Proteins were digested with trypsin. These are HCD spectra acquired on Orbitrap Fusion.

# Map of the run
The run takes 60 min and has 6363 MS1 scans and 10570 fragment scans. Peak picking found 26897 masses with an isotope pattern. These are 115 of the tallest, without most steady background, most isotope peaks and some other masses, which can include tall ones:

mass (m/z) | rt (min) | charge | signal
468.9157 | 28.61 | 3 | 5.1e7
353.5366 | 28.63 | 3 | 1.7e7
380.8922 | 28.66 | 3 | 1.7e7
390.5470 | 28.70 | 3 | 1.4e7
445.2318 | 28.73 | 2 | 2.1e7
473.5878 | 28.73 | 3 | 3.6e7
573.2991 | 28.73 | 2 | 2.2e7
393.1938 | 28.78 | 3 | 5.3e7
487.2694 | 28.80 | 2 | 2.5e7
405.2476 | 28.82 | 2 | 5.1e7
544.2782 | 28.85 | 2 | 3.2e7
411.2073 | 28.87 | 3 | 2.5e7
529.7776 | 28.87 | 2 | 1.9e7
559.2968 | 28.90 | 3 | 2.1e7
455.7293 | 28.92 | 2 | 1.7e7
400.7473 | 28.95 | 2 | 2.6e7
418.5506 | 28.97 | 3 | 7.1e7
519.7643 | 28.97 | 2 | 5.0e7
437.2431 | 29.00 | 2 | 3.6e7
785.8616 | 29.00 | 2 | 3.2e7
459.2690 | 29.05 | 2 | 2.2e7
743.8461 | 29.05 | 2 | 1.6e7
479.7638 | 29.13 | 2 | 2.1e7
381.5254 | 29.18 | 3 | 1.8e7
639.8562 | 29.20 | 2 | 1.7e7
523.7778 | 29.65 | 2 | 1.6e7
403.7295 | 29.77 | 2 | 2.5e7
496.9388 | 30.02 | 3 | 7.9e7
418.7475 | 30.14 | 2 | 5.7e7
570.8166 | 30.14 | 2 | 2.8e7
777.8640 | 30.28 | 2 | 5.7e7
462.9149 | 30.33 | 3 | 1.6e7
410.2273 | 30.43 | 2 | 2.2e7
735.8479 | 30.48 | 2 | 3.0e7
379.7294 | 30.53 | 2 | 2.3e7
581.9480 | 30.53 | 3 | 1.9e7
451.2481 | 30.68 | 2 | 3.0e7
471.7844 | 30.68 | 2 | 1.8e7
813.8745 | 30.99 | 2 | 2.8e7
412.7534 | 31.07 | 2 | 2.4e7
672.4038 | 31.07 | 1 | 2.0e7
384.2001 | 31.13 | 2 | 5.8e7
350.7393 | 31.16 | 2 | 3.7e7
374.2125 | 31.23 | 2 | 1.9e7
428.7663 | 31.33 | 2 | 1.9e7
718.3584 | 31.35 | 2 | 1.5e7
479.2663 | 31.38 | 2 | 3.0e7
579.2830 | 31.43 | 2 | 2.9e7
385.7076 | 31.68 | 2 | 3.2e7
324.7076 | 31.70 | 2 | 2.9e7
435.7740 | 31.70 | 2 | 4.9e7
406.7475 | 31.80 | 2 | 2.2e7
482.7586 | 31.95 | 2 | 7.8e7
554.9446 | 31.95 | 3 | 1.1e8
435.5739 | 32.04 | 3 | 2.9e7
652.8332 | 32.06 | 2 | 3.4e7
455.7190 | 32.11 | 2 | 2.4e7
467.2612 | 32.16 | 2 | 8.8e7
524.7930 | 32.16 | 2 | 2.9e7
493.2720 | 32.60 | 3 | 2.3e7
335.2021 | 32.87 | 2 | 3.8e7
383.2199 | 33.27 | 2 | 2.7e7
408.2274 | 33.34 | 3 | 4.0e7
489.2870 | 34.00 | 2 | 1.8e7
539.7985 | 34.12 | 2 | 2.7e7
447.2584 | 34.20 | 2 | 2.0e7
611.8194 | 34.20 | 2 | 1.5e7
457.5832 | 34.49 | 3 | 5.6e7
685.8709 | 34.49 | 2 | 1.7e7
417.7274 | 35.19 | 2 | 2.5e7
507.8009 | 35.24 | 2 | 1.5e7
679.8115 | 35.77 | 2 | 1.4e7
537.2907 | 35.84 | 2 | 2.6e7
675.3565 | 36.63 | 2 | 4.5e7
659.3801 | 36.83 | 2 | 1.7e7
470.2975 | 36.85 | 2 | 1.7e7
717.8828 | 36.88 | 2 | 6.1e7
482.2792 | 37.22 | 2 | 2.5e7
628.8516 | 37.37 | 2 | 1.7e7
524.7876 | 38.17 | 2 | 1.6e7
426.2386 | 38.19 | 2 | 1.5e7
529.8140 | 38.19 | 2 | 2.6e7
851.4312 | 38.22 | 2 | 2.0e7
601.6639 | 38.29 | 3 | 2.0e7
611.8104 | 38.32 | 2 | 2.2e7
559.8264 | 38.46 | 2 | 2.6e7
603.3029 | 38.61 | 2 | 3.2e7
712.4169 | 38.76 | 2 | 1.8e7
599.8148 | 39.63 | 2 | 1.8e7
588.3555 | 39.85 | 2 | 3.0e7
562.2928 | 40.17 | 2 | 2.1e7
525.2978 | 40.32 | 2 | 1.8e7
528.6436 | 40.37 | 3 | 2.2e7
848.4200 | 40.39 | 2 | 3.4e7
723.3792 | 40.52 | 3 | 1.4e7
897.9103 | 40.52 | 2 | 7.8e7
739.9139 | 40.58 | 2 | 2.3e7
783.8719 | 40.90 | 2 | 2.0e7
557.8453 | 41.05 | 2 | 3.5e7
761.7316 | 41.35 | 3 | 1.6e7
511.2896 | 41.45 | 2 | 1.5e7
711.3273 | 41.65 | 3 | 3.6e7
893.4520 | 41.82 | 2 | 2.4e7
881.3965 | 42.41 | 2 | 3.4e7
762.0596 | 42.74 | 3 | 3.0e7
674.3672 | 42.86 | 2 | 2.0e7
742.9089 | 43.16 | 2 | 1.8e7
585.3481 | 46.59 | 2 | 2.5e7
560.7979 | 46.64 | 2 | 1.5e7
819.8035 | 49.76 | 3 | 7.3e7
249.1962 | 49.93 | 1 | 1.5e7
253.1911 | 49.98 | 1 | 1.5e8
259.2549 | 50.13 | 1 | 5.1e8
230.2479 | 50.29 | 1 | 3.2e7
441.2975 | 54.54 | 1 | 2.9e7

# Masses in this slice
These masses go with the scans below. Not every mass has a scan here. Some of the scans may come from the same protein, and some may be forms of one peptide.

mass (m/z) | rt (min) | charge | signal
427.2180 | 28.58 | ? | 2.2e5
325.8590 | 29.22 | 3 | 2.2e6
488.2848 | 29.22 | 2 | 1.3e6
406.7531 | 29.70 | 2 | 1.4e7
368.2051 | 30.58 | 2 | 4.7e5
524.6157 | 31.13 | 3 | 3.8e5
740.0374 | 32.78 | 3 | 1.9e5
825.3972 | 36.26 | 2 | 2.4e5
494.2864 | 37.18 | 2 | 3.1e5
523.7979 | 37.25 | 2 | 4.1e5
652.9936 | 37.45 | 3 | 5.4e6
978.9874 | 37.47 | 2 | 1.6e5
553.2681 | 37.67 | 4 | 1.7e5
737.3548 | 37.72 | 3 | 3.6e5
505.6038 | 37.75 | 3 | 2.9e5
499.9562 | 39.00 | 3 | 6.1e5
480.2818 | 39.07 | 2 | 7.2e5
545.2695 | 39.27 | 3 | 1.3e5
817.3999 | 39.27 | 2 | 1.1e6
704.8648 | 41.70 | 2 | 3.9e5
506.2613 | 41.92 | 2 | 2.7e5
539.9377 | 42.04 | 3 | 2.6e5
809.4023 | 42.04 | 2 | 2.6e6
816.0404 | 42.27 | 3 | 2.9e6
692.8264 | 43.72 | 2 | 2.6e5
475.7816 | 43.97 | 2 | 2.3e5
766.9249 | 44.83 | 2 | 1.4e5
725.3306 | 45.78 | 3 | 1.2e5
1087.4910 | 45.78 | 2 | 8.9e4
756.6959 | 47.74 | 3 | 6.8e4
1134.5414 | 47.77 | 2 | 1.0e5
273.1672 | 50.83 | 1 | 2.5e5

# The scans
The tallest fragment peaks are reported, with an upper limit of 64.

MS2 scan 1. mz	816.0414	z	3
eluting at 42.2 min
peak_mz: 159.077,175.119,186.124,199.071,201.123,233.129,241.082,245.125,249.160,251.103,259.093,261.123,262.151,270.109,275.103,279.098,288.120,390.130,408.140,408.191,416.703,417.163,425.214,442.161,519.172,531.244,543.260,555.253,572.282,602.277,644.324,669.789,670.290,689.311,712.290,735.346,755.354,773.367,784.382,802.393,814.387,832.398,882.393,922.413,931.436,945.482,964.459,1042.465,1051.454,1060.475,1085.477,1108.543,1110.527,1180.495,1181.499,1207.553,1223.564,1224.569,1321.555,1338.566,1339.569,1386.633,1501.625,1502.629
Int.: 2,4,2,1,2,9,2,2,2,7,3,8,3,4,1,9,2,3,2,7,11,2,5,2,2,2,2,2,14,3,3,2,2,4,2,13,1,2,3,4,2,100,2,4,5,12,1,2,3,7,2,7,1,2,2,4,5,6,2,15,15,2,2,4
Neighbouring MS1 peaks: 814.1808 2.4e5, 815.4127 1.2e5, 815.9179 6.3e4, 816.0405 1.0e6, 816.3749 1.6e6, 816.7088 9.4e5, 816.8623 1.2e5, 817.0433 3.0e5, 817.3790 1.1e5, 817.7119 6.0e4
Best candidate: ASEEGKSIEEYDYLPYFYSR (0.99)
Fragment matches: b2 (159.077); y1 (175.119); int(GK) (186.124); int(SI) (201.123); int(PY-CO) (233.129); int(EE-H2O) (241.082); y2-NH3 (245.125); int(YS) (251.103); int(EE) (259.093); int(PY) (261.123); y2 (262.151); b3-H2O (270.109); int(YD) (279.098); b3 (288.120); int(EYD-H2O) (390.130); int(EYD) (408.140); y3-NH3 (408.191); y6++ (416.703); b4 (417.163); y3 (425.214); int(YDY) (442.161); y4-NH3 (555.253); y4 (572.282); b6 (602.277); b12++ (669.789); b12++ isotope (670.290); b7 (689.311); y5 (735.346); b8-H2O (784.382); b8 (802.393); y6-H2O (814.387); y6 (832.398); b9 (931.436); y7 (945.482); b10-H2O (1042.465); b10 (1060.475); y8 (1108.543); precursor++ (1223.564); b12 (1338.566); b12 isotope (1339.569); y10 (1386.633); b13 (1501.625); b13 isotope (1502.629)

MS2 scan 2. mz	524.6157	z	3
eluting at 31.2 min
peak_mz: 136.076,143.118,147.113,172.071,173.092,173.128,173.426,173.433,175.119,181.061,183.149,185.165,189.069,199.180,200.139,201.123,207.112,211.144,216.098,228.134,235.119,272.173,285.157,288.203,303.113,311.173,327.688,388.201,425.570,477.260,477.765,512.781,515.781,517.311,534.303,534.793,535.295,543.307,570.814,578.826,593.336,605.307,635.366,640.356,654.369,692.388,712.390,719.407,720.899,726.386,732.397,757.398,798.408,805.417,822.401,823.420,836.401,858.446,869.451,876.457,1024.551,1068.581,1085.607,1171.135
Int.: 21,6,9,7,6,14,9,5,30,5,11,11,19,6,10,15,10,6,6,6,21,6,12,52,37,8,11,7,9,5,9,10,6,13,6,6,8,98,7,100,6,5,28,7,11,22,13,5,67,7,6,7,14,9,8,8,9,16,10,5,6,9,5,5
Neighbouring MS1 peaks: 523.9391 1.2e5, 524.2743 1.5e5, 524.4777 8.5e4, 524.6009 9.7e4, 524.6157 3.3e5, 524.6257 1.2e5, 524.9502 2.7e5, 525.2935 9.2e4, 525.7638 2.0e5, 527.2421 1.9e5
Best candidate: MGNIAPLTGSRGEIR (0.99)
Fragment matches: int(GN) (172.071); y1 (175.119); int(PL-CO) (183.149); b2 (189.069); int(NI-CO) (200.139); int(PL) (211.144); int(NI) (228.134); int(GNI) (285.157); y2 (288.203); b3 (303.113); y10-H2O++ (534.303); y10-NH3++ (534.793); y10-NH3++ isotope (535.295); y10++ (543.307); y11++ (578.826); y12++ (635.366); y13++ (692.388); y14-NH3++ (712.390); y14++ (720.899); y7-NH3 (757.398); y8-NH3 (858.446); y10-NH3 (1068.581); y10 (1085.607)

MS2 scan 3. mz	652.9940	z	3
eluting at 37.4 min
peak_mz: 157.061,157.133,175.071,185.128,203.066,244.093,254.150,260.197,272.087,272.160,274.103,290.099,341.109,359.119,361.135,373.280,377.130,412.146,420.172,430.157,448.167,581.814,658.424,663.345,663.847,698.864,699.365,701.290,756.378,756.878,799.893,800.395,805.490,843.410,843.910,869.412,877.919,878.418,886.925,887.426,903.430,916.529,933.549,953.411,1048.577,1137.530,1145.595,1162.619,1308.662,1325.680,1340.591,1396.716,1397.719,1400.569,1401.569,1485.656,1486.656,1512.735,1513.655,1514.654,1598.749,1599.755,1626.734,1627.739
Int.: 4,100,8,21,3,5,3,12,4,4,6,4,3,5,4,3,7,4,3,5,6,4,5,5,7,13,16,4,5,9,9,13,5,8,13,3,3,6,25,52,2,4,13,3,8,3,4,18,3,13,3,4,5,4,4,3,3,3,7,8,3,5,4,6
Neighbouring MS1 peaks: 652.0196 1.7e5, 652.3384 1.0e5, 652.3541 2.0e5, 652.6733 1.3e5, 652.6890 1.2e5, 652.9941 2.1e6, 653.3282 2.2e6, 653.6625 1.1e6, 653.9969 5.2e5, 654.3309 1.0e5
Best candidate: AISSSDAYNDQFRELIK (0.99)
Fragment matches: int(SS-H2O) (157.061); a2 (157.133); int(SS) (175.071); b2 (185.128); int(SD) (203.066); int(DQ) (244.093); b3-H2O (254.150); y2 (260.197); int(SSD-H2O) (272.087); b3 (272.160); int(SDA) (274.103); int(SSD) (290.099); int(SSDA) (361.135); y3 (373.280); int(SSSD) (377.130); y9++ (581.814); y5 (658.424); y10++ (663.345); y10++ isotope (663.847); y11++ (698.864); y11++ isotope (699.365); y12++ (756.378); y12++ isotope (756.878); y13++ (799.893); y13++ isotope (800.395); y6 (805.490); y14++ (843.410); y14++ isotope (843.910); y15-H2O++ (877.919); y15-NH3++ (878.418); y15++ (886.925); y15++ isotope (887.426); y7-NH3 (916.529); y7 (933.549); y8 (1048.577); y9-NH3 (1145.595); y9 (1162.619); y10-NH3 (1308.662); y10 (1325.680); y11 (1396.716); y11 isotope (1397.719)

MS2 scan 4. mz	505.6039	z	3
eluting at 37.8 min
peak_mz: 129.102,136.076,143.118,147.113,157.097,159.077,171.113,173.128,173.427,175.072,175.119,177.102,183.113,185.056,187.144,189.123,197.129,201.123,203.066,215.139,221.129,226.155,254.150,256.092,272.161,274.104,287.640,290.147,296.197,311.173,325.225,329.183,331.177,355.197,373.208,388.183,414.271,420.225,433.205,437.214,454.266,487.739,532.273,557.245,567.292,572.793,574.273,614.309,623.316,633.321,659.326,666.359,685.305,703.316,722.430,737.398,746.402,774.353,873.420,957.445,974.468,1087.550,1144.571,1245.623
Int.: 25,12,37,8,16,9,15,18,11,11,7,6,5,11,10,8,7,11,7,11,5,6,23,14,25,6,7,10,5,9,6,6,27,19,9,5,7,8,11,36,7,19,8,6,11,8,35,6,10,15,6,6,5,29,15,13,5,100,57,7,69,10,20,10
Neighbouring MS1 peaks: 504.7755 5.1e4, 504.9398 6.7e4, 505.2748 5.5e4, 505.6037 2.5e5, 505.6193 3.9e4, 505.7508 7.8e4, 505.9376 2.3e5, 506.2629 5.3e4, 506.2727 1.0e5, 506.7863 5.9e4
Best candidate: VGLTGLTVAEHFRD (0.99)
Fragment matches: a2 (129.102); int(GL-CO) (143.118); b2 (157.097); int(TG) (159.077); int(GL) (171.113); int(TV-CO) (173.128); int(TV-H2O) (183.113); int(LT-CO) (187.144); int(LT-H2O) (197.129); int(TV) (201.123); int(LT) (215.139); int(GLT-H2O) (254.150); int(GLT) (272.161); y4++ (287.640); y2 (290.147); int(GLTG) (329.183); int(TGLT) (373.208); y3 (437.214); y8++ (487.739); y4-NH3 (557.245); y10++ (572.793); y4 (574.273); y11-H2O++ (614.309); y11++ (623.316); y5-H2O (685.305); y5 (703.316); y6 (774.353); y7 (873.420); y8-NH3 (957.445); y8 (974.468); y9 (1087.550); y10 (1144.571); y11 (1245.623)

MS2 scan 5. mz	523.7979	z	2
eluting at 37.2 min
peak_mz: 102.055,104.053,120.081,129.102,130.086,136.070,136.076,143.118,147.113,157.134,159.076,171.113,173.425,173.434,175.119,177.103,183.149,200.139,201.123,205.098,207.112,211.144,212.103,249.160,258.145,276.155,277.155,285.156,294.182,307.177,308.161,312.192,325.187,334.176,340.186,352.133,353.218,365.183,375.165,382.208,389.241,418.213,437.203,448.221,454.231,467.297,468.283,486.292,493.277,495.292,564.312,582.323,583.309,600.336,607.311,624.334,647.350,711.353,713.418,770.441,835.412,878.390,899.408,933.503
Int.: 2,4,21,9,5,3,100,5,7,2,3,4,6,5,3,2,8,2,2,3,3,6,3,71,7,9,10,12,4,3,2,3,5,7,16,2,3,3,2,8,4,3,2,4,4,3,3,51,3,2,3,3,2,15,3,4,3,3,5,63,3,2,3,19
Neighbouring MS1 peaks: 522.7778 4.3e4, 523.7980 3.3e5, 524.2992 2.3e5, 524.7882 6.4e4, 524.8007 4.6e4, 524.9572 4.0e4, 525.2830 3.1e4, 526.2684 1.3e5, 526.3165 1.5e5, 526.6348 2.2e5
Best candidate: LYGINPLEK (0.99)
Fragment matches: immonium E (102.055); y1-H2O (129.102); y1-NH3 (130.086); immonium Y (136.076); int(GI-CO) (143.118); y1 (147.113); int(GI) (171.113); int(PL-CO) (183.149); int(PL) (211.144); int(NP) (212.103); a2 (249.160); y2-H2O (258.145); y2 (276.155); b2 (277.155); int(GIN) (285.156); int(INP) (325.187); b3 (334.176); int(PLE) (340.186); int(GINP) (382.208); y3 (389.241); int(YGIN) (448.221); int(NPLE) (454.231); y4-H2O (468.283); y4 (486.292); y5-H2O (582.323); y5-NH3 (583.309); y5 (600.336); y6 (713.418); y7 (770.441); y8 (933.503)

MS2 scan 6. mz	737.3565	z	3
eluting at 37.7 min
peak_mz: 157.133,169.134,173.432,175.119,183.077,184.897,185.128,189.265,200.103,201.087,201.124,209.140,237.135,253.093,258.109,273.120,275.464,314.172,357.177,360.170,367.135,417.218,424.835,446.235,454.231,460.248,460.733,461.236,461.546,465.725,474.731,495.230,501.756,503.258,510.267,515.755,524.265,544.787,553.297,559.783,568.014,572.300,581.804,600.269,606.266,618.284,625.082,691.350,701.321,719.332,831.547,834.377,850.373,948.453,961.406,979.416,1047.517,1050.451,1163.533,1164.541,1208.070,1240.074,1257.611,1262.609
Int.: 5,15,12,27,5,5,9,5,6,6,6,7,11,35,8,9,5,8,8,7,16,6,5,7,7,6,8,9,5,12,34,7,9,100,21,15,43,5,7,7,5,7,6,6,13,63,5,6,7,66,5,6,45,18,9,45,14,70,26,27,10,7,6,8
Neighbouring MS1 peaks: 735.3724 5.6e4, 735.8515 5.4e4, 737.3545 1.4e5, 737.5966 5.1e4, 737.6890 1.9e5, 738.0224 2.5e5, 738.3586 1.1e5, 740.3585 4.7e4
Best candidate: DHNKPVQEVIAEMTN(deam)GGVDR (0.99)
Fragment matches: int(IA-CO) (157.133); y1 (175.119); int(AE-H2O) (183.077); int(IA) (185.128); int(AE) (201.087); b2 (253.093); int(QE) (258.109); y2-NH3 (273.120); int(IAE) (314.172); int(VQE) (357.177); y7++ (360.170); b3 (367.135); y4 (446.235); int(PVQE) (454.231); b8-H2O++ (465.725); b8++ (474.731); b4 (495.230); y5 (503.258); b9-NH3++ (515.755); b9++ (524.265); int(PVQEV) (553.297); y6-H2O (600.269); y6 (618.284); b6 (691.350); y7-H2O (701.321); y7 (719.332); y8 (850.373); b8 (948.453); y9-H2O (961.406); y9 (979.416); b9 (1047.517); y10 (1050.451); y11 (1163.533); y11 isotope (1164.541); y12 (1262.609)

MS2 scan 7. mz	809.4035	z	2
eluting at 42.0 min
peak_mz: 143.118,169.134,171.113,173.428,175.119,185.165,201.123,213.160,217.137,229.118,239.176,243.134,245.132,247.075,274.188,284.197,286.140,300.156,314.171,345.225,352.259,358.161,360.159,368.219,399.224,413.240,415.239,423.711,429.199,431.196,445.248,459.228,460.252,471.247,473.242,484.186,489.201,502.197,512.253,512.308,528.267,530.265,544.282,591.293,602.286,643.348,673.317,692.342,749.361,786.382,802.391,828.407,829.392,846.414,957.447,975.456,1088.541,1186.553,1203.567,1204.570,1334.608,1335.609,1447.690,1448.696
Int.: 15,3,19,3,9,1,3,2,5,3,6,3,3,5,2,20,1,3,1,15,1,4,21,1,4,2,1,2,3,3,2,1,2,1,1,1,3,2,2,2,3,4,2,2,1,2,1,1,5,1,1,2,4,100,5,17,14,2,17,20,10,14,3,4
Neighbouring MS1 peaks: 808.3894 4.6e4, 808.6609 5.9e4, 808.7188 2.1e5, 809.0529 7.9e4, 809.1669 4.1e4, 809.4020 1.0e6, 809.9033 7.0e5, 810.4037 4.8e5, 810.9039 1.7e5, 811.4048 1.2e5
Best candidate: AVLMDLEPGTMDAVR (0.99)
Fragment matches: a2 (143.118); b2 (171.113); y1 (175.119); int(VL-CO) (185.165); int(DL-CO) (201.123); int(VL) (213.160); int(LM-CO) (217.137); int(DL) (229.118); int(LE) (243.134); int(LM) (245.132); int(MD) (247.075); y2 (274.188); b3 (284.197); int(DAV) (286.140); y3 (345.225); int(DLE) (358.161); int(LMD) (360.159); b4 (415.239); y8++ (423.711); int(VLMD) (459.228); y4 (460.252); int(LMDL) (473.242); int(MDLE) (489.201); int(PGTMD) (502.197); b5-H2O (512.253); b5 (530.265); y5 (591.293); y11++ (602.286); b6 (643.348); y6 (692.342); y7 (749.361); y8-H2O (828.407); y8-NH3 (829.392); y8 (846.414); y9-H2O (957.447); y9 (975.456); y10 (1088.541); y11 (1203.567); y11 isotope (1204.570); y12 (1334.608); y12 isotope (1335.609); y13 (1447.690); y13 isotope (1448.696)

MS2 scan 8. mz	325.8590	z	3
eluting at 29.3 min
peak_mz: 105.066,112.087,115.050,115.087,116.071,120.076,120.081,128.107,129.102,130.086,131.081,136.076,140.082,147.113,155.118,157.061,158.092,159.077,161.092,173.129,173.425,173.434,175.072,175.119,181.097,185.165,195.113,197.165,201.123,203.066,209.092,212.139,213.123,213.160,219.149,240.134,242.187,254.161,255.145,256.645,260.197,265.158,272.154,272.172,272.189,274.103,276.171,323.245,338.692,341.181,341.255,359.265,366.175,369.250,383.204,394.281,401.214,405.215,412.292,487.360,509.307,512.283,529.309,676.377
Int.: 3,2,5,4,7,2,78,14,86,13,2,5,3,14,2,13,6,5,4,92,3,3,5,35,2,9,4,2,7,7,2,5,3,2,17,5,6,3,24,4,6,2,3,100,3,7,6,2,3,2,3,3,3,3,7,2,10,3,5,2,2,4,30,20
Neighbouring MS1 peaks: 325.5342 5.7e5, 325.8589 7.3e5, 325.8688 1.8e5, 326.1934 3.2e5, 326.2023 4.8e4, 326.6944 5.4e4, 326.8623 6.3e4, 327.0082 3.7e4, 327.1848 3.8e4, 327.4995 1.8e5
Best candidate: SIVFKEPR (0.99)
Fragment matches: immonium R-NH3 (112.087); immonium F (120.081); y1-NH3 (158.092); a2 (173.129); y1 (175.119); int(IV-CO) (185.165); b2 (201.123); int(IV) (213.160); y2-H2O (254.161); y2-NH3 (255.145); y4-NH3++ (256.645); y4++ (265.158); y2 (272.172); int(FK) (276.171); y5++ (338.692); y3-H2O (383.204); y3 (401.214); int(FKE) (405.215); y4-NH3 (512.283); y4 (529.309); y5 (676.377)

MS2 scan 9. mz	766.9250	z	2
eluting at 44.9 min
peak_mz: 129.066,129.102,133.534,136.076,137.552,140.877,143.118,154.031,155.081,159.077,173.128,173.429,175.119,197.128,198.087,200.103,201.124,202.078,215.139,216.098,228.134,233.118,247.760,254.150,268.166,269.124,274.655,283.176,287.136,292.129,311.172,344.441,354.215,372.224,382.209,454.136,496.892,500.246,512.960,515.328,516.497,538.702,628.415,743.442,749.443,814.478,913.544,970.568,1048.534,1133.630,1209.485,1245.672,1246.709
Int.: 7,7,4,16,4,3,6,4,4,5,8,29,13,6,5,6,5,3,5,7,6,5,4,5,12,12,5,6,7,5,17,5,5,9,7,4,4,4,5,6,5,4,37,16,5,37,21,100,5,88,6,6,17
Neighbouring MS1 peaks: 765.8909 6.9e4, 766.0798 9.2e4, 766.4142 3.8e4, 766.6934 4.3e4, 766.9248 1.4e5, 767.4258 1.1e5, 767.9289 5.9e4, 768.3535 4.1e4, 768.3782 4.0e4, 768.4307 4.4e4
Best candidate: AGASLYGVADLNLLR (0.99)
Fragment matches: b2 (129.066); immonium Y (136.076); int(AS) (159.077); int(SL-CO) (173.128); y1 (175.119); int(GAS-H2O) (198.087); b3 (200.103); int(SL) (201.124); int(GAS) (216.098); int(LN) (228.134); b4-H2O (269.124); b4 (287.136); b5-H2O (382.209); y4 (515.328); y5 (628.415); y6 (743.442); y7 (814.478); y8 (913.544); y9 (970.568); y10 (1133.630); y11 (1246.709)

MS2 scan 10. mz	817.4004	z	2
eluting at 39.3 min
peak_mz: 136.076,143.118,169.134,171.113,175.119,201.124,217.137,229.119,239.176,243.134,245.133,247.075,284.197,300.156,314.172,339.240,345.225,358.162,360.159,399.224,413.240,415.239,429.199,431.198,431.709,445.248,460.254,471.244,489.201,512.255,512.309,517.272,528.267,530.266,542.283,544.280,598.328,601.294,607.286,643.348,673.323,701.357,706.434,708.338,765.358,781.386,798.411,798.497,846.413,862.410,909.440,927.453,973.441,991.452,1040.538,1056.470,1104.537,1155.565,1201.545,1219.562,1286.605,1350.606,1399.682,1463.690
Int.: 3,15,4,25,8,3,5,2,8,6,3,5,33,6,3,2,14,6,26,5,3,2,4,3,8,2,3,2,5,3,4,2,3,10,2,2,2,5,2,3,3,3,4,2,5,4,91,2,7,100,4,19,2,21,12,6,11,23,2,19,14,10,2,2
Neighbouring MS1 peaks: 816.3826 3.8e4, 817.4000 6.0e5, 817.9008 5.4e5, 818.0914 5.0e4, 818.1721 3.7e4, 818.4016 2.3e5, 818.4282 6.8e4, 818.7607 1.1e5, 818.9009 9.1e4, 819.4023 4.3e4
Relative to scan 7, this peptide measures about 15.99 Da heavier. Recurring here: scan 7's b2, b3, b4, b5, b6, y1, y3 and y4. Moved by the same mass, divided by the ion's charge: that scan's y5 to 607.286, y6 to 708.338, y7 to 765.358, y8 to 862.410, y8++ to 431.709.
Best candidate: AVLMDLEPGTM(ox)DAVR (0.99)
Fragment matches: a2 (143.118); b2 (171.113); y1 (175.119); int(DL-CO) (201.124); int(LM-CO) (217.137); int(DL) (229.119); int(LE) (243.134); int(LM) (245.133); int(MD) (247.075); b3 (284.197); y3 (345.225); int(DLE) (358.162); int(LMD) (360.159); b4 (415.239); y8++ (431.709); y4 (460.254); int(MDLE) (489.201); b5-H2O (512.255); b5 (530.266); y5 (607.286); b6 (643.348); y7-CH4SO (701.357); y6 (708.338); y7 (765.358); y8-CH4SO (798.411); y8 (862.410); y9-CH4SO (927.453); y9-H2O (973.441); y9 (991.452); y10-CH4SO (1040.538); y10 (1104.537); y11-CH4SO (1155.565); y11-H2O (1201.545); y11 (1219.562); y12-CH4SO (1286.605); y12 (1350.606); y13-CH4SO (1399.682); y13 (1463.690)

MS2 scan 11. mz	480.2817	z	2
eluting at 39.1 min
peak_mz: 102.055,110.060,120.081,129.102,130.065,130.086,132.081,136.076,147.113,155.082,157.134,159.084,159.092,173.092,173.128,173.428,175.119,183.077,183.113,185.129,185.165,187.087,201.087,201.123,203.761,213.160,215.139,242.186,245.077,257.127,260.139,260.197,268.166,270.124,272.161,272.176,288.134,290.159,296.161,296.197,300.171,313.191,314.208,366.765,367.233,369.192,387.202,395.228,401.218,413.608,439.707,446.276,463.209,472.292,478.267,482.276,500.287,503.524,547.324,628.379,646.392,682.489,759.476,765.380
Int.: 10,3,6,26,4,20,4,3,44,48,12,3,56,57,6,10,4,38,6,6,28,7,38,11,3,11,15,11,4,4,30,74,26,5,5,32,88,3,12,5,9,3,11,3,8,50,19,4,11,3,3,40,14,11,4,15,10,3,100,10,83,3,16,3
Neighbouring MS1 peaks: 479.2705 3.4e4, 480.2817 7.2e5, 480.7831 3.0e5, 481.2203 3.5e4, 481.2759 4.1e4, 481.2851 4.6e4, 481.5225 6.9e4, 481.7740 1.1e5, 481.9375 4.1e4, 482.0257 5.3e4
Best candidate: EAIVTWIK (0.98)
Fragment matches: a1 (102.055); y1-H2O (129.102); y1-NH3 (130.086); y1 (147.113); int(AI-CO) (157.134); immonium W (159.092); a2 (173.092); int(VT-CO) (173.128); b2-H2O (183.077); int(VT-H2O) (183.113); int(AI) (185.129); int(IV-CO) (185.165); b2 (201.087); int(VT) (201.123); int(IV) (213.160); y2-H2O (242.186); int(TW-CO) (260.139); y2 (260.197); int(TW-H2O) (270.124); int(WI-CO) (272.176); int(TW) (288.134); b3-H2O (296.161); int(IVT-H2O) (296.197); int(WI) (300.171); int(IVT) (314.208); int(VTW-H2O) (369.192); int(VTW) (387.202); b4-H2O (395.228); int(TWI) (401.218); y3 (446.276); int(IVTW) (500.287); y4 (547.324); y5-H2O (628.379); y5 (646.392); y6 (759.476)

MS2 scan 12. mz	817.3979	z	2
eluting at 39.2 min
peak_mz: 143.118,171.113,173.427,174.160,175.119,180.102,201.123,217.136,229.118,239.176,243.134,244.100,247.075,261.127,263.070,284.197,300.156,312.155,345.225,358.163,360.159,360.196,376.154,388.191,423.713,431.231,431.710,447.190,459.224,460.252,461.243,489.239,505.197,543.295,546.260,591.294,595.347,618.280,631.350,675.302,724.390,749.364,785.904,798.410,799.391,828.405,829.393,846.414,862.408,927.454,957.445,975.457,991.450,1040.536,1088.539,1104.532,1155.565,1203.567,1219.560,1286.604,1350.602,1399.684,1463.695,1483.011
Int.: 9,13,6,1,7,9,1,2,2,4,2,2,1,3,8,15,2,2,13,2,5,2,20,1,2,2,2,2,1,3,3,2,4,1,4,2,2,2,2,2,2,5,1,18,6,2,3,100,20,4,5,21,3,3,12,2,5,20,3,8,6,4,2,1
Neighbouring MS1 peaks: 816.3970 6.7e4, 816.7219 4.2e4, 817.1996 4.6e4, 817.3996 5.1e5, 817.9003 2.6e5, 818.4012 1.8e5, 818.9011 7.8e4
Same precursor as scan 10 and at about the same time. A modification may sit on another residue here, which would move the fragments between the two sites. Recurring here: that scan's b2, b3, y1, y3, y4, y12 and y13.
Best candidate: AVLM(ox)DLEPGTMDAVR (0.99)
Fragment matches: a2 (143.118); b2 (171.113); y1 (175.119); int(DL-CO) (201.123); int(DL) (229.118); int(LE) (243.134); int(MD) (247.075); int(LM(ox)) (261.127); int(M(ox)D) (263.070); b3 (284.197); y3 (345.225); int(DLE) (358.163); int(VLM(ox)) (360.196); int(LM(ox)D) (376.154); y8++ (423.713); b4 (431.231); y4 (460.252); int(LM(ox)DL) (489.239); int(M(ox)DLE) (505.197); b5 (546.260); y5 (591.294); b6-CH4SO (595.347); b7-CH4SO (724.390); y7 (749.364); y8-H2O (828.405); y8-NH3 (829.393); y8 (846.414); y9-H2O (957.445); y9 (975.457); y10 (1088.539); y11 (1203.567); y12-CH4SO (1286.604); y12 (1350.602); y13-CH4SO (1399.684); y13 (1463.695)

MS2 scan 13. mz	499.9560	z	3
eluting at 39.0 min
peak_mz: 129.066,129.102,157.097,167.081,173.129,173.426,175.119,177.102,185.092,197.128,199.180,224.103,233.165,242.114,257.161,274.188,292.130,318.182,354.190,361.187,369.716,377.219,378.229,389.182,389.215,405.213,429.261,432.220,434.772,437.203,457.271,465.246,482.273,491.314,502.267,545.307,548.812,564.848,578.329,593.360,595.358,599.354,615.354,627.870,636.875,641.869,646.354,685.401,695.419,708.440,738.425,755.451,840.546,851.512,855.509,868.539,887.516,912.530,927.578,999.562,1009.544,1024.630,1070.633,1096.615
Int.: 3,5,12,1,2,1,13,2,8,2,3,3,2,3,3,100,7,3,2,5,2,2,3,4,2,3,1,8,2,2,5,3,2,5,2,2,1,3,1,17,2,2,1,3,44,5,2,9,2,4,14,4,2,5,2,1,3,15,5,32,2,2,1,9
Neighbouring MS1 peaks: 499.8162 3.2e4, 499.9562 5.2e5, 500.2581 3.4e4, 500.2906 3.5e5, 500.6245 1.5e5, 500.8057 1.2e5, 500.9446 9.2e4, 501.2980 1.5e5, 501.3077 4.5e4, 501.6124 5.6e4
Best candidate: GAPSGFILPIRDVR (0.99)
Fragment matches: b2 (129.066); int(PS-CO) (157.097); int(PS-H2O) (167.081); y1 (175.119); int(PS) (185.092); int(PSG-H2O) (224.103); int(PSG) (242.114); y2-NH3 (257.161); y2 (274.188); int(SGF) (292.130); int(GFI) (318.182); y6-NH3++ (369.716); y6++ (378.229); int(PSGF) (389.182); y3 (389.215); int(SGFI) (405.213); y7++ (434.772); y12+++ (457.271); int(PIRD) (482.273); y8++ (491.314); int(PSGFI) (502.267); y9++ (564.848); y10++ (593.360); int(PSGFIL) (615.354); y11-H2O++ (627.870); y11++ (636.875); y12++ (685.401); y6-NH3 (738.425); y6 (755.451); y7-NH3 (851.512); y7 (868.539)

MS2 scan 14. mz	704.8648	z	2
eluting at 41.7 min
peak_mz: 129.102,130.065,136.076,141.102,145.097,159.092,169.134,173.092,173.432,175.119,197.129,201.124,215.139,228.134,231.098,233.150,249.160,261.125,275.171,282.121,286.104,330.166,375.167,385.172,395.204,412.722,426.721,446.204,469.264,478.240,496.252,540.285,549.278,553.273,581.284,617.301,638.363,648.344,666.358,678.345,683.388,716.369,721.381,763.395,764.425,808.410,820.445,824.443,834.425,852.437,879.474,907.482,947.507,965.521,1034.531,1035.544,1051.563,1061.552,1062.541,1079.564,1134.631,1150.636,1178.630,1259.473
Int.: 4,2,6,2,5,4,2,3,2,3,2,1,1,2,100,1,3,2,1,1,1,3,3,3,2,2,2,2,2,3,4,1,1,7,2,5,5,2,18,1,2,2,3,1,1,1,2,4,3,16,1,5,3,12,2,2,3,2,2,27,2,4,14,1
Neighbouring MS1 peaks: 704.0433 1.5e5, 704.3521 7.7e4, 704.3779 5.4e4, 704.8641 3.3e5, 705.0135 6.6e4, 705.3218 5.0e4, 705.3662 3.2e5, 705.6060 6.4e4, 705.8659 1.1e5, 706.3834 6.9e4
Best candidate: TAVSHGLWLNVPD (0.99)
Fragment matches: a2 (145.097); immonium W (159.092); int(VP-CO) (169.134); b2 (173.092); int(VP) (197.129); int(LN) (228.134); y2 (231.098); int(SHG) (282.121); y3 (330.166); int(AVSH) (395.204); b8++ (426.721); b5-H2O (478.240); b5 (496.252); b10++ (540.285); b6 (553.273); a7 (638.363); b7-H2O (648.344); b7 (666.358); a8 (824.443); b8-H2O (834.425); b8 (852.437); b9-H2O (947.507); b9 (965.521); a10 (1051.563); b10-H2O (1061.552); b10-NH3 (1062.541); b10 (1079.564); a11 (1150.636); b11 (1178.630)

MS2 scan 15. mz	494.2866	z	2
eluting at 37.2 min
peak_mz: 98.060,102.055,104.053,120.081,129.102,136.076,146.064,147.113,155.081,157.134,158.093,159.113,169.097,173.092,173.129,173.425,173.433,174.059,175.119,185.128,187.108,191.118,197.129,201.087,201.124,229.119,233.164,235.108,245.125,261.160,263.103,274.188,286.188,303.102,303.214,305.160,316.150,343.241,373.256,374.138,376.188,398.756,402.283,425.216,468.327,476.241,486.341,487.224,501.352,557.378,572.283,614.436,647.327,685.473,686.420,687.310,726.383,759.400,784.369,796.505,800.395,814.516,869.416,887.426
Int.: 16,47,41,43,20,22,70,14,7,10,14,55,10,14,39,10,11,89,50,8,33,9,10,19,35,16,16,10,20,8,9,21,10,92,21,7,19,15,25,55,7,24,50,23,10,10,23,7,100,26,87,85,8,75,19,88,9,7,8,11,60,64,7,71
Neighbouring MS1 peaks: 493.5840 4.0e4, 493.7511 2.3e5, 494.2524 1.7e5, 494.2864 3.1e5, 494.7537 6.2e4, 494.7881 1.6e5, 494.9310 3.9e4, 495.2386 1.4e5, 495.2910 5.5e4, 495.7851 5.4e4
Best candidate: (ac)-MEALVVRK (0.99)
Fragment matches: immonium E (102.055); immonium M (104.053); y1-H2O (129.102); a1 (146.064); y1 (147.113); int(AL-CO) (157.134); int(EA-CO) (173.092); b1 (174.059); int(AL) (185.128); int(EA) (201.087); y2-NH3 (286.188); b2 (303.102); y2 (303.214); y6++ (343.241); b3 (374.138); y7-H2O++ (398.756); y3 (402.283); int(LVVR) (468.327); b4 (487.224); y4 (501.352); y5 (614.436); y6 (685.473); y7-H2O (796.505); y7 (814.516)

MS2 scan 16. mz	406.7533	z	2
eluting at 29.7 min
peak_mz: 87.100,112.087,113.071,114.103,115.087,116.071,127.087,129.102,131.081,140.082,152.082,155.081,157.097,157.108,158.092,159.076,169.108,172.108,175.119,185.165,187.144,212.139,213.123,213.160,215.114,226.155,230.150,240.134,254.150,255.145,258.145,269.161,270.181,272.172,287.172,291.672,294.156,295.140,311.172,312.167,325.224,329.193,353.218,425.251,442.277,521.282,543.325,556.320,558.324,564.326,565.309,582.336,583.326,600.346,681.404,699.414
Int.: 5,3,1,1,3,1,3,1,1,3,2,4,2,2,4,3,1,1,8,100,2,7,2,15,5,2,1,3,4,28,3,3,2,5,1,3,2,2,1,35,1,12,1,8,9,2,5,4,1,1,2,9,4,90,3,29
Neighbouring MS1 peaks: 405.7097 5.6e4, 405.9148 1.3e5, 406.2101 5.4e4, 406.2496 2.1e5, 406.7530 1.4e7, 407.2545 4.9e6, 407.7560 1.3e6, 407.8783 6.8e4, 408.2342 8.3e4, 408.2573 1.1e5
Best candidate: IVGTLGPR (0.99)
Fragment matches: immonium R-NH3 (112.087); int(GP-CO) (127.087); int(VG-CO) (129.102); int(GT-CO) (131.081); int(GP) (155.081); int(VG) (157.097); y1-H2O (157.108); y1-NH3 (158.092); int(GT) (159.076); y1 (175.119); a2 (185.165); b2 (213.160); int(VGT-H2O) (240.134); y2-NH3 (255.145); int(VGT) (258.145); b3 (270.181); y2 (272.172); y6-H2O++ (291.672); y3-NH3 (312.167); y3 (329.193); b4-H2O (353.218); y4-NH3 (425.251); y4 (442.277); y5 (543.325); y6-H2O (582.336); y6-NH3 (583.326); y6 (600.346); y7-H2O (681.404); y7 (699.414)

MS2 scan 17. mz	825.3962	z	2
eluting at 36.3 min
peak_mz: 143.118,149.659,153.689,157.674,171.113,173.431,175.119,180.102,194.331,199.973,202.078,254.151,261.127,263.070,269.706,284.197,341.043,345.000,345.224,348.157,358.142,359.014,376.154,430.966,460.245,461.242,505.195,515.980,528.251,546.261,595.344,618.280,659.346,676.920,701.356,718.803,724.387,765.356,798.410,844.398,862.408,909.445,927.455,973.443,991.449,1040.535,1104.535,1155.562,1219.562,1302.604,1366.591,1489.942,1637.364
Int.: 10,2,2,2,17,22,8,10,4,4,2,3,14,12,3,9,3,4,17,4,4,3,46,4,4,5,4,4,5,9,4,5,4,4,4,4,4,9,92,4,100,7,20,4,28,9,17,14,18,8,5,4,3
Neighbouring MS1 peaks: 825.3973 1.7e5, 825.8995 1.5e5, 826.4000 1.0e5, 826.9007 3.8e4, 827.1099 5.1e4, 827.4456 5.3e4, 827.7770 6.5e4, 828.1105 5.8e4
Compared with scan 10, the neutral mass is about 15.99 Da heavier. The peaks in common include that scan's b3, y1, y3, y7, y8, y9, y10 and y11. Moved by the same mass: that scan's b5 to 546.261, b6 to 659.346, y12 to 1366.591.
Best candidate: AVLM(ox)DLEPGTM(ox)DAVR (0.98)
Fragment matches: a2 (143.118); b2 (171.113); y1 (175.119); int(LM(ox)) (261.127); int(M(ox)D) (263.070); b3 (284.197); y3 (345.224); int(LM(ox)D) (376.154); int(M(ox)DLE) (505.195); b5-H2O (528.251); b5 (546.261); b6-CH4SO (595.344); b6 (659.346); y7-CH4SO (701.356); b7-CH4SO (724.387); y7 (765.356); y8-CH4SO (798.410); y8-H2O (844.398); y8 (862.408); y9-CH4SO (927.455); y9-H2O (973.443); y9 (991.449); y10-CH4SO (1040.535); y10 (1104.535); y11-CH4SO (1155.562); y11 (1219.562); y12-CH4SO (1302.604); y12 (1366.591)

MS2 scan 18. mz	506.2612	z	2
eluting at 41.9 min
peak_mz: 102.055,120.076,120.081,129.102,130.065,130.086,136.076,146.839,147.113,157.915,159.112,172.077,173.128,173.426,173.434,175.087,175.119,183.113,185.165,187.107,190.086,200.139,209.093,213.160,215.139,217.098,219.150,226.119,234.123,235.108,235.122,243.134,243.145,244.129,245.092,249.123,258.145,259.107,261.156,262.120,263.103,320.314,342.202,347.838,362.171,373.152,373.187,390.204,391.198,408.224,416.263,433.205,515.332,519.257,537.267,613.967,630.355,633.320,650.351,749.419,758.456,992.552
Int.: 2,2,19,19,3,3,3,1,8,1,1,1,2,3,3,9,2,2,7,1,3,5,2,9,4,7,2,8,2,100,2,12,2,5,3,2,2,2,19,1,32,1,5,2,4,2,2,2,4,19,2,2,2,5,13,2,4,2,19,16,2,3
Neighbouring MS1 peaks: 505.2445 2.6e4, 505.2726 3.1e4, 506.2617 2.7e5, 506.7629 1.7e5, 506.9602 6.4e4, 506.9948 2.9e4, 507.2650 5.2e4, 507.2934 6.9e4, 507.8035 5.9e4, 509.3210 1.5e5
Best candidate: DFVLEFNK (0.99)
Fragment matches: immonium E (102.055); immonium F (120.081); y1-H2O (129.102); y1-NH3 (130.086); y1 (147.113); int(VL-CO) (185.165); int(VL) (213.160); int(LE-CO) (215.139); int(FN-CO) (234.123); a2 (235.108); int(LE) (243.134); y2-H2O (243.145); y2-NH3 (244.129); b2-H2O (245.092); y2 (261.156); int(FN) (262.120); b2 (263.103); int(VLE) (342.202); b3 (362.171); int(LEF) (390.204); y3-NH3 (391.198); y3 (408.224); y4-H2O (519.257); y4 (537.267); y5-NH3 (633.320); y5 (650.351); y6 (749.419)

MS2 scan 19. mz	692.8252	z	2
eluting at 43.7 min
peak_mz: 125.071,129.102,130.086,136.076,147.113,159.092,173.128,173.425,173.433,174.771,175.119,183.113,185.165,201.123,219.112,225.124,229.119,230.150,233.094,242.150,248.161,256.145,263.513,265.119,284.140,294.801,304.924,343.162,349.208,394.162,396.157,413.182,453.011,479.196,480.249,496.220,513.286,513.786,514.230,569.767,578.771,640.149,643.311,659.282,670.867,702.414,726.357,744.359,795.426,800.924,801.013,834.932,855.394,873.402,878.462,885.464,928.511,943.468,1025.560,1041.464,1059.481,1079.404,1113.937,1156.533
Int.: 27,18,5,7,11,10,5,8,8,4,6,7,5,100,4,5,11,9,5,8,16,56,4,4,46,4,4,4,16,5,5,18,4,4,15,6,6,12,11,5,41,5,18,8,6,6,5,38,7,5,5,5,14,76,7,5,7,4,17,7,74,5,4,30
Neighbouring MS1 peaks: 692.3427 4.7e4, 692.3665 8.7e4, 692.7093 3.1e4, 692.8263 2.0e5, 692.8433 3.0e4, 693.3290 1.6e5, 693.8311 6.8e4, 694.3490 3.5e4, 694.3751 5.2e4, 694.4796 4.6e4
Best candidate: DIPWETYMTTK (0.99)
Fragment matches: y1-H2O (129.102); y1-NH3 (130.086); immonium Y (136.076); y1 (147.113); immonium W (159.092); a2 (201.123); b2 (229.119); y2-H2O (230.150); int(MT) (233.094); y2 (248.161); int(PW-CO) (256.145); int(TY) (265.119); int(PW) (284.140); y3 (349.208); int(ETY) (394.162); int(TYM) (396.157); int(PWE) (413.182); y4 (480.249); int(PWET) (514.230); y9-H2O++ (569.767); y9++ (578.771); y5 (643.311); y6 (744.359); y7-H2O (855.394); y7 (873.402); y8-H2O (1041.464); y8 (1059.481); y9 (1156.533)

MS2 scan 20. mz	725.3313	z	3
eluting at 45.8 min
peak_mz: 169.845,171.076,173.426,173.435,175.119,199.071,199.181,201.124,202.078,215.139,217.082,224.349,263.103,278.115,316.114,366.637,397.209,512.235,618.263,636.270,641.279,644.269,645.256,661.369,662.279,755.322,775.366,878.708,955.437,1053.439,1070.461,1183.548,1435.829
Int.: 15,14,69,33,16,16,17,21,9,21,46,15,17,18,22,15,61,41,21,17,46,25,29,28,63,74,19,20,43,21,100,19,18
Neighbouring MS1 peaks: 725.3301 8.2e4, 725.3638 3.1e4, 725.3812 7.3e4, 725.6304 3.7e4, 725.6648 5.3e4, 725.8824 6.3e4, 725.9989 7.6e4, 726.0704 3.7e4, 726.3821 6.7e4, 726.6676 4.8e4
Best candidate: QAFDEAISELDSLNEDSYK (0.99)
Fragment matches: int(SE-H2O) (199.071); int(IS) (201.124); int(SE) (217.082); int(FD) (263.103); int(DEA) (316.114); y3 (397.209); y4 (512.235); y5 (641.279); b6-H2O (644.269); b6-NH3 (645.256); b6 (662.279); y6 (755.322); b7 (775.366); y8 (955.437); y9-NH3 (1053.439); y9 (1070.461); y10 (1183.548)

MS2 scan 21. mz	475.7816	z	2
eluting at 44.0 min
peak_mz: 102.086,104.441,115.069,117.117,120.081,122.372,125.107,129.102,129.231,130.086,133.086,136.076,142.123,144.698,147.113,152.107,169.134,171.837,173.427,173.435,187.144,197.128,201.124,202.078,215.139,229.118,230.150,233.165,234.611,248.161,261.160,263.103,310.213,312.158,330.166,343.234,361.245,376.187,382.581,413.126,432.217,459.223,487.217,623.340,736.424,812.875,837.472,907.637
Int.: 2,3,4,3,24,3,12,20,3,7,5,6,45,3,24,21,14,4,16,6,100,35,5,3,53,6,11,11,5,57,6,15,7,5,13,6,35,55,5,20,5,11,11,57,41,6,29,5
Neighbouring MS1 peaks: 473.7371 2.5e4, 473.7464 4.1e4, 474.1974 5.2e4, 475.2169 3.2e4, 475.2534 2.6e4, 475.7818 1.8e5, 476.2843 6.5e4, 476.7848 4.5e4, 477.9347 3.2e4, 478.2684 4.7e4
Best candidate: LTLFDLTK (0.99)
Fragment matches: immonium F (120.081); y1-H2O (129.102); y1-NH3 (130.086); y1 (147.113); a2 (187.144); b2-H2O (197.128); int(DL-CO) (201.124); b2 (215.139); int(DL) (229.118); y2-H2O (230.150); int(LF-CO) (233.165); y2 (248.161); int(LF) (261.160); int(FD) (263.103); b3-H2O (310.213); int(DLT-H2O) (312.158); int(DLT) (330.166); y3-H2O (343.234); y3 (361.245); int(LFD) (376.187); y5 (623.340); y6 (736.424); y7 (837.472)

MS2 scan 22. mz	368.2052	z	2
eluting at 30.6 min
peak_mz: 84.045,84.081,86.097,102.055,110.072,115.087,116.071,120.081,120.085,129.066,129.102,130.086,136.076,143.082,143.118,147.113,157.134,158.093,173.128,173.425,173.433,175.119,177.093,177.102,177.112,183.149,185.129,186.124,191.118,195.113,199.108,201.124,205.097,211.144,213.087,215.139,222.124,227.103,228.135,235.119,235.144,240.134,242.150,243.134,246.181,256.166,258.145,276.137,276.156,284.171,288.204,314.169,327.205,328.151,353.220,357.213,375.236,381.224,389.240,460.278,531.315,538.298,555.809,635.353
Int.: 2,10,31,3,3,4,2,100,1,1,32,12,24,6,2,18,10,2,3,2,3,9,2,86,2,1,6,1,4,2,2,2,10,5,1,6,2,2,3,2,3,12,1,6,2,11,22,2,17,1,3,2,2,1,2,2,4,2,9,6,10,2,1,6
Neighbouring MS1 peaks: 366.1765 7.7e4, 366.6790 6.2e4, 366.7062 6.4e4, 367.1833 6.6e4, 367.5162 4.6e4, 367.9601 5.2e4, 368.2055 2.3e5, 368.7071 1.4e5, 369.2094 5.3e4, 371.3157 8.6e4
Best candidate: GFAALEK (0.75)
Fragment matches: immonium E-H2O (84.045); immonium K-NH3 (84.081); immonium L/I (86.097); immonium E (102.055); int(AA-CO) (115.087); immonium F (120.081); y1-H2O (129.102); y1-NH3 (130.086); int(AA) (143.082); y1 (147.113); int(AL-CO) (157.134); a2 (177.102); int(AL) (185.129); b2 (205.097); int(LE-CO) (215.139); int(LE) (243.134); int(AAL) (256.166); y2-H2O (258.145); b3 (276.137); y2 (276.156); int(ALE) (314.169); y3 (389.240); y4 (460.278); y5 (531.315)

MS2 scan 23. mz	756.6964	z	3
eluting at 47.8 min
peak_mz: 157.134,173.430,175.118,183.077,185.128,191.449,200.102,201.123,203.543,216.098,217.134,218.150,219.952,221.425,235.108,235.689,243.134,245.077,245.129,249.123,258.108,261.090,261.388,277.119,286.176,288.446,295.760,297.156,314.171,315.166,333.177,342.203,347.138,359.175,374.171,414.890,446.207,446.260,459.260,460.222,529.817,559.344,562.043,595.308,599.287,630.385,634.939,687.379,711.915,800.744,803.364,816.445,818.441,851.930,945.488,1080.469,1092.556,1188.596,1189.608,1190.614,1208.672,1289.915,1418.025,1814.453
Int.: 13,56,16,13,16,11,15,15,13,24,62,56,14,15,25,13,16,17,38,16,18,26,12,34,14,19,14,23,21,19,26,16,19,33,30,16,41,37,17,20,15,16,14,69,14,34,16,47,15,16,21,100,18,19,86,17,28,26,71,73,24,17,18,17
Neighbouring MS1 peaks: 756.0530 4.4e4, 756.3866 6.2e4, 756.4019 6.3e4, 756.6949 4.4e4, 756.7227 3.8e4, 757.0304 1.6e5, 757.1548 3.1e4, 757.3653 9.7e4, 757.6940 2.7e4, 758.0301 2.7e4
Best candidate: VSQMIEDFEPFEGEALLDAK (0.99)
Fragment matches: y2-NH3 (201.123); y2 (218.150); int(GEA) (258.108); b3-H2O (297.156); int(EAL) (314.171); b3 (315.166); y3 (333.177); int(LLD) (342.203); int(SQM) (347.138); int(MIE) (374.171); b4 (446.207); y4 (446.260); int(SQMI) (460.222); y5 (559.344); y11++ (595.308); y6 (630.385); b7 (803.364); y8 (816.445); y9 (945.488); y10 (1092.556); y11 (1189.608); y11 isotope (1190.614)

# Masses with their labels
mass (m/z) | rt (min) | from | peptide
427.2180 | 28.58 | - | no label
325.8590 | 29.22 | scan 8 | SIVFKEPR
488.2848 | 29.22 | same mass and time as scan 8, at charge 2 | SIVFKEPR
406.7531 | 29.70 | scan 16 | IVGTLGPR
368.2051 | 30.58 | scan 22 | GFAALEK (uncertain)
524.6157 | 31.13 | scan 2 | MGNIAPLTGSRGEIR
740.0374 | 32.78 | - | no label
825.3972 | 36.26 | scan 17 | AVLM(ox)DLEPGTM(ox)DAVR
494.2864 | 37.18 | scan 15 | (ac)-MEALVVRK
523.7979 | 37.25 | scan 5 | LYGINPLEK
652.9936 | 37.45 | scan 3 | AISSSDAYNDQFRELIK
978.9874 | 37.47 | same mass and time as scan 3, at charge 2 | AISSSDAYNDQFRELIK
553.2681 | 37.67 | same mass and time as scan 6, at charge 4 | DHNKPVQEVIAEMTN(deam)GGVDR
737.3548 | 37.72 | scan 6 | DHNKPVQEVIAEMTN(deam)GGVDR
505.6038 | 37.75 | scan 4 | VGLTGLTVAEHFRD
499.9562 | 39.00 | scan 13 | GAPSGFILPIRDVR
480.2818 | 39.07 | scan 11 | EAIVTWIK
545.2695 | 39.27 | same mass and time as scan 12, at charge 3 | AVLM(ox)DLEPGTMDAVR
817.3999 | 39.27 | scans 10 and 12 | AVLM(ox)DLEPGTMDAVR
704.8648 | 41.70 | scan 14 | TAVSHGLWLNVPD
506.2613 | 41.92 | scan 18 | DFVLEFNK
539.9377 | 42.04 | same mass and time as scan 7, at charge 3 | AVLMDLEPGTMDAVR
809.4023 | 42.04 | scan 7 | AVLMDLEPGTMDAVR
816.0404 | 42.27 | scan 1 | ASEEGKSIEEYDYLPYFYSR
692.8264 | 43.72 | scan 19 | DIPWETYMTTK
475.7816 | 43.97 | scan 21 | LTLFDLTK
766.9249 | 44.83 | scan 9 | AGASLYGVADLNLLR
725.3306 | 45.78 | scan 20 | QAFDEAISELDSLNEDSYK
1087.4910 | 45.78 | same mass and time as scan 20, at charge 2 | QAFDEAISELDSLNEDSYK
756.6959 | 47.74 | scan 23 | VSQMIEDFEPFEGEALLDAK
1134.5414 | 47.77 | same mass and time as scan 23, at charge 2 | VSQMIEDFEPFEGEALLDAK
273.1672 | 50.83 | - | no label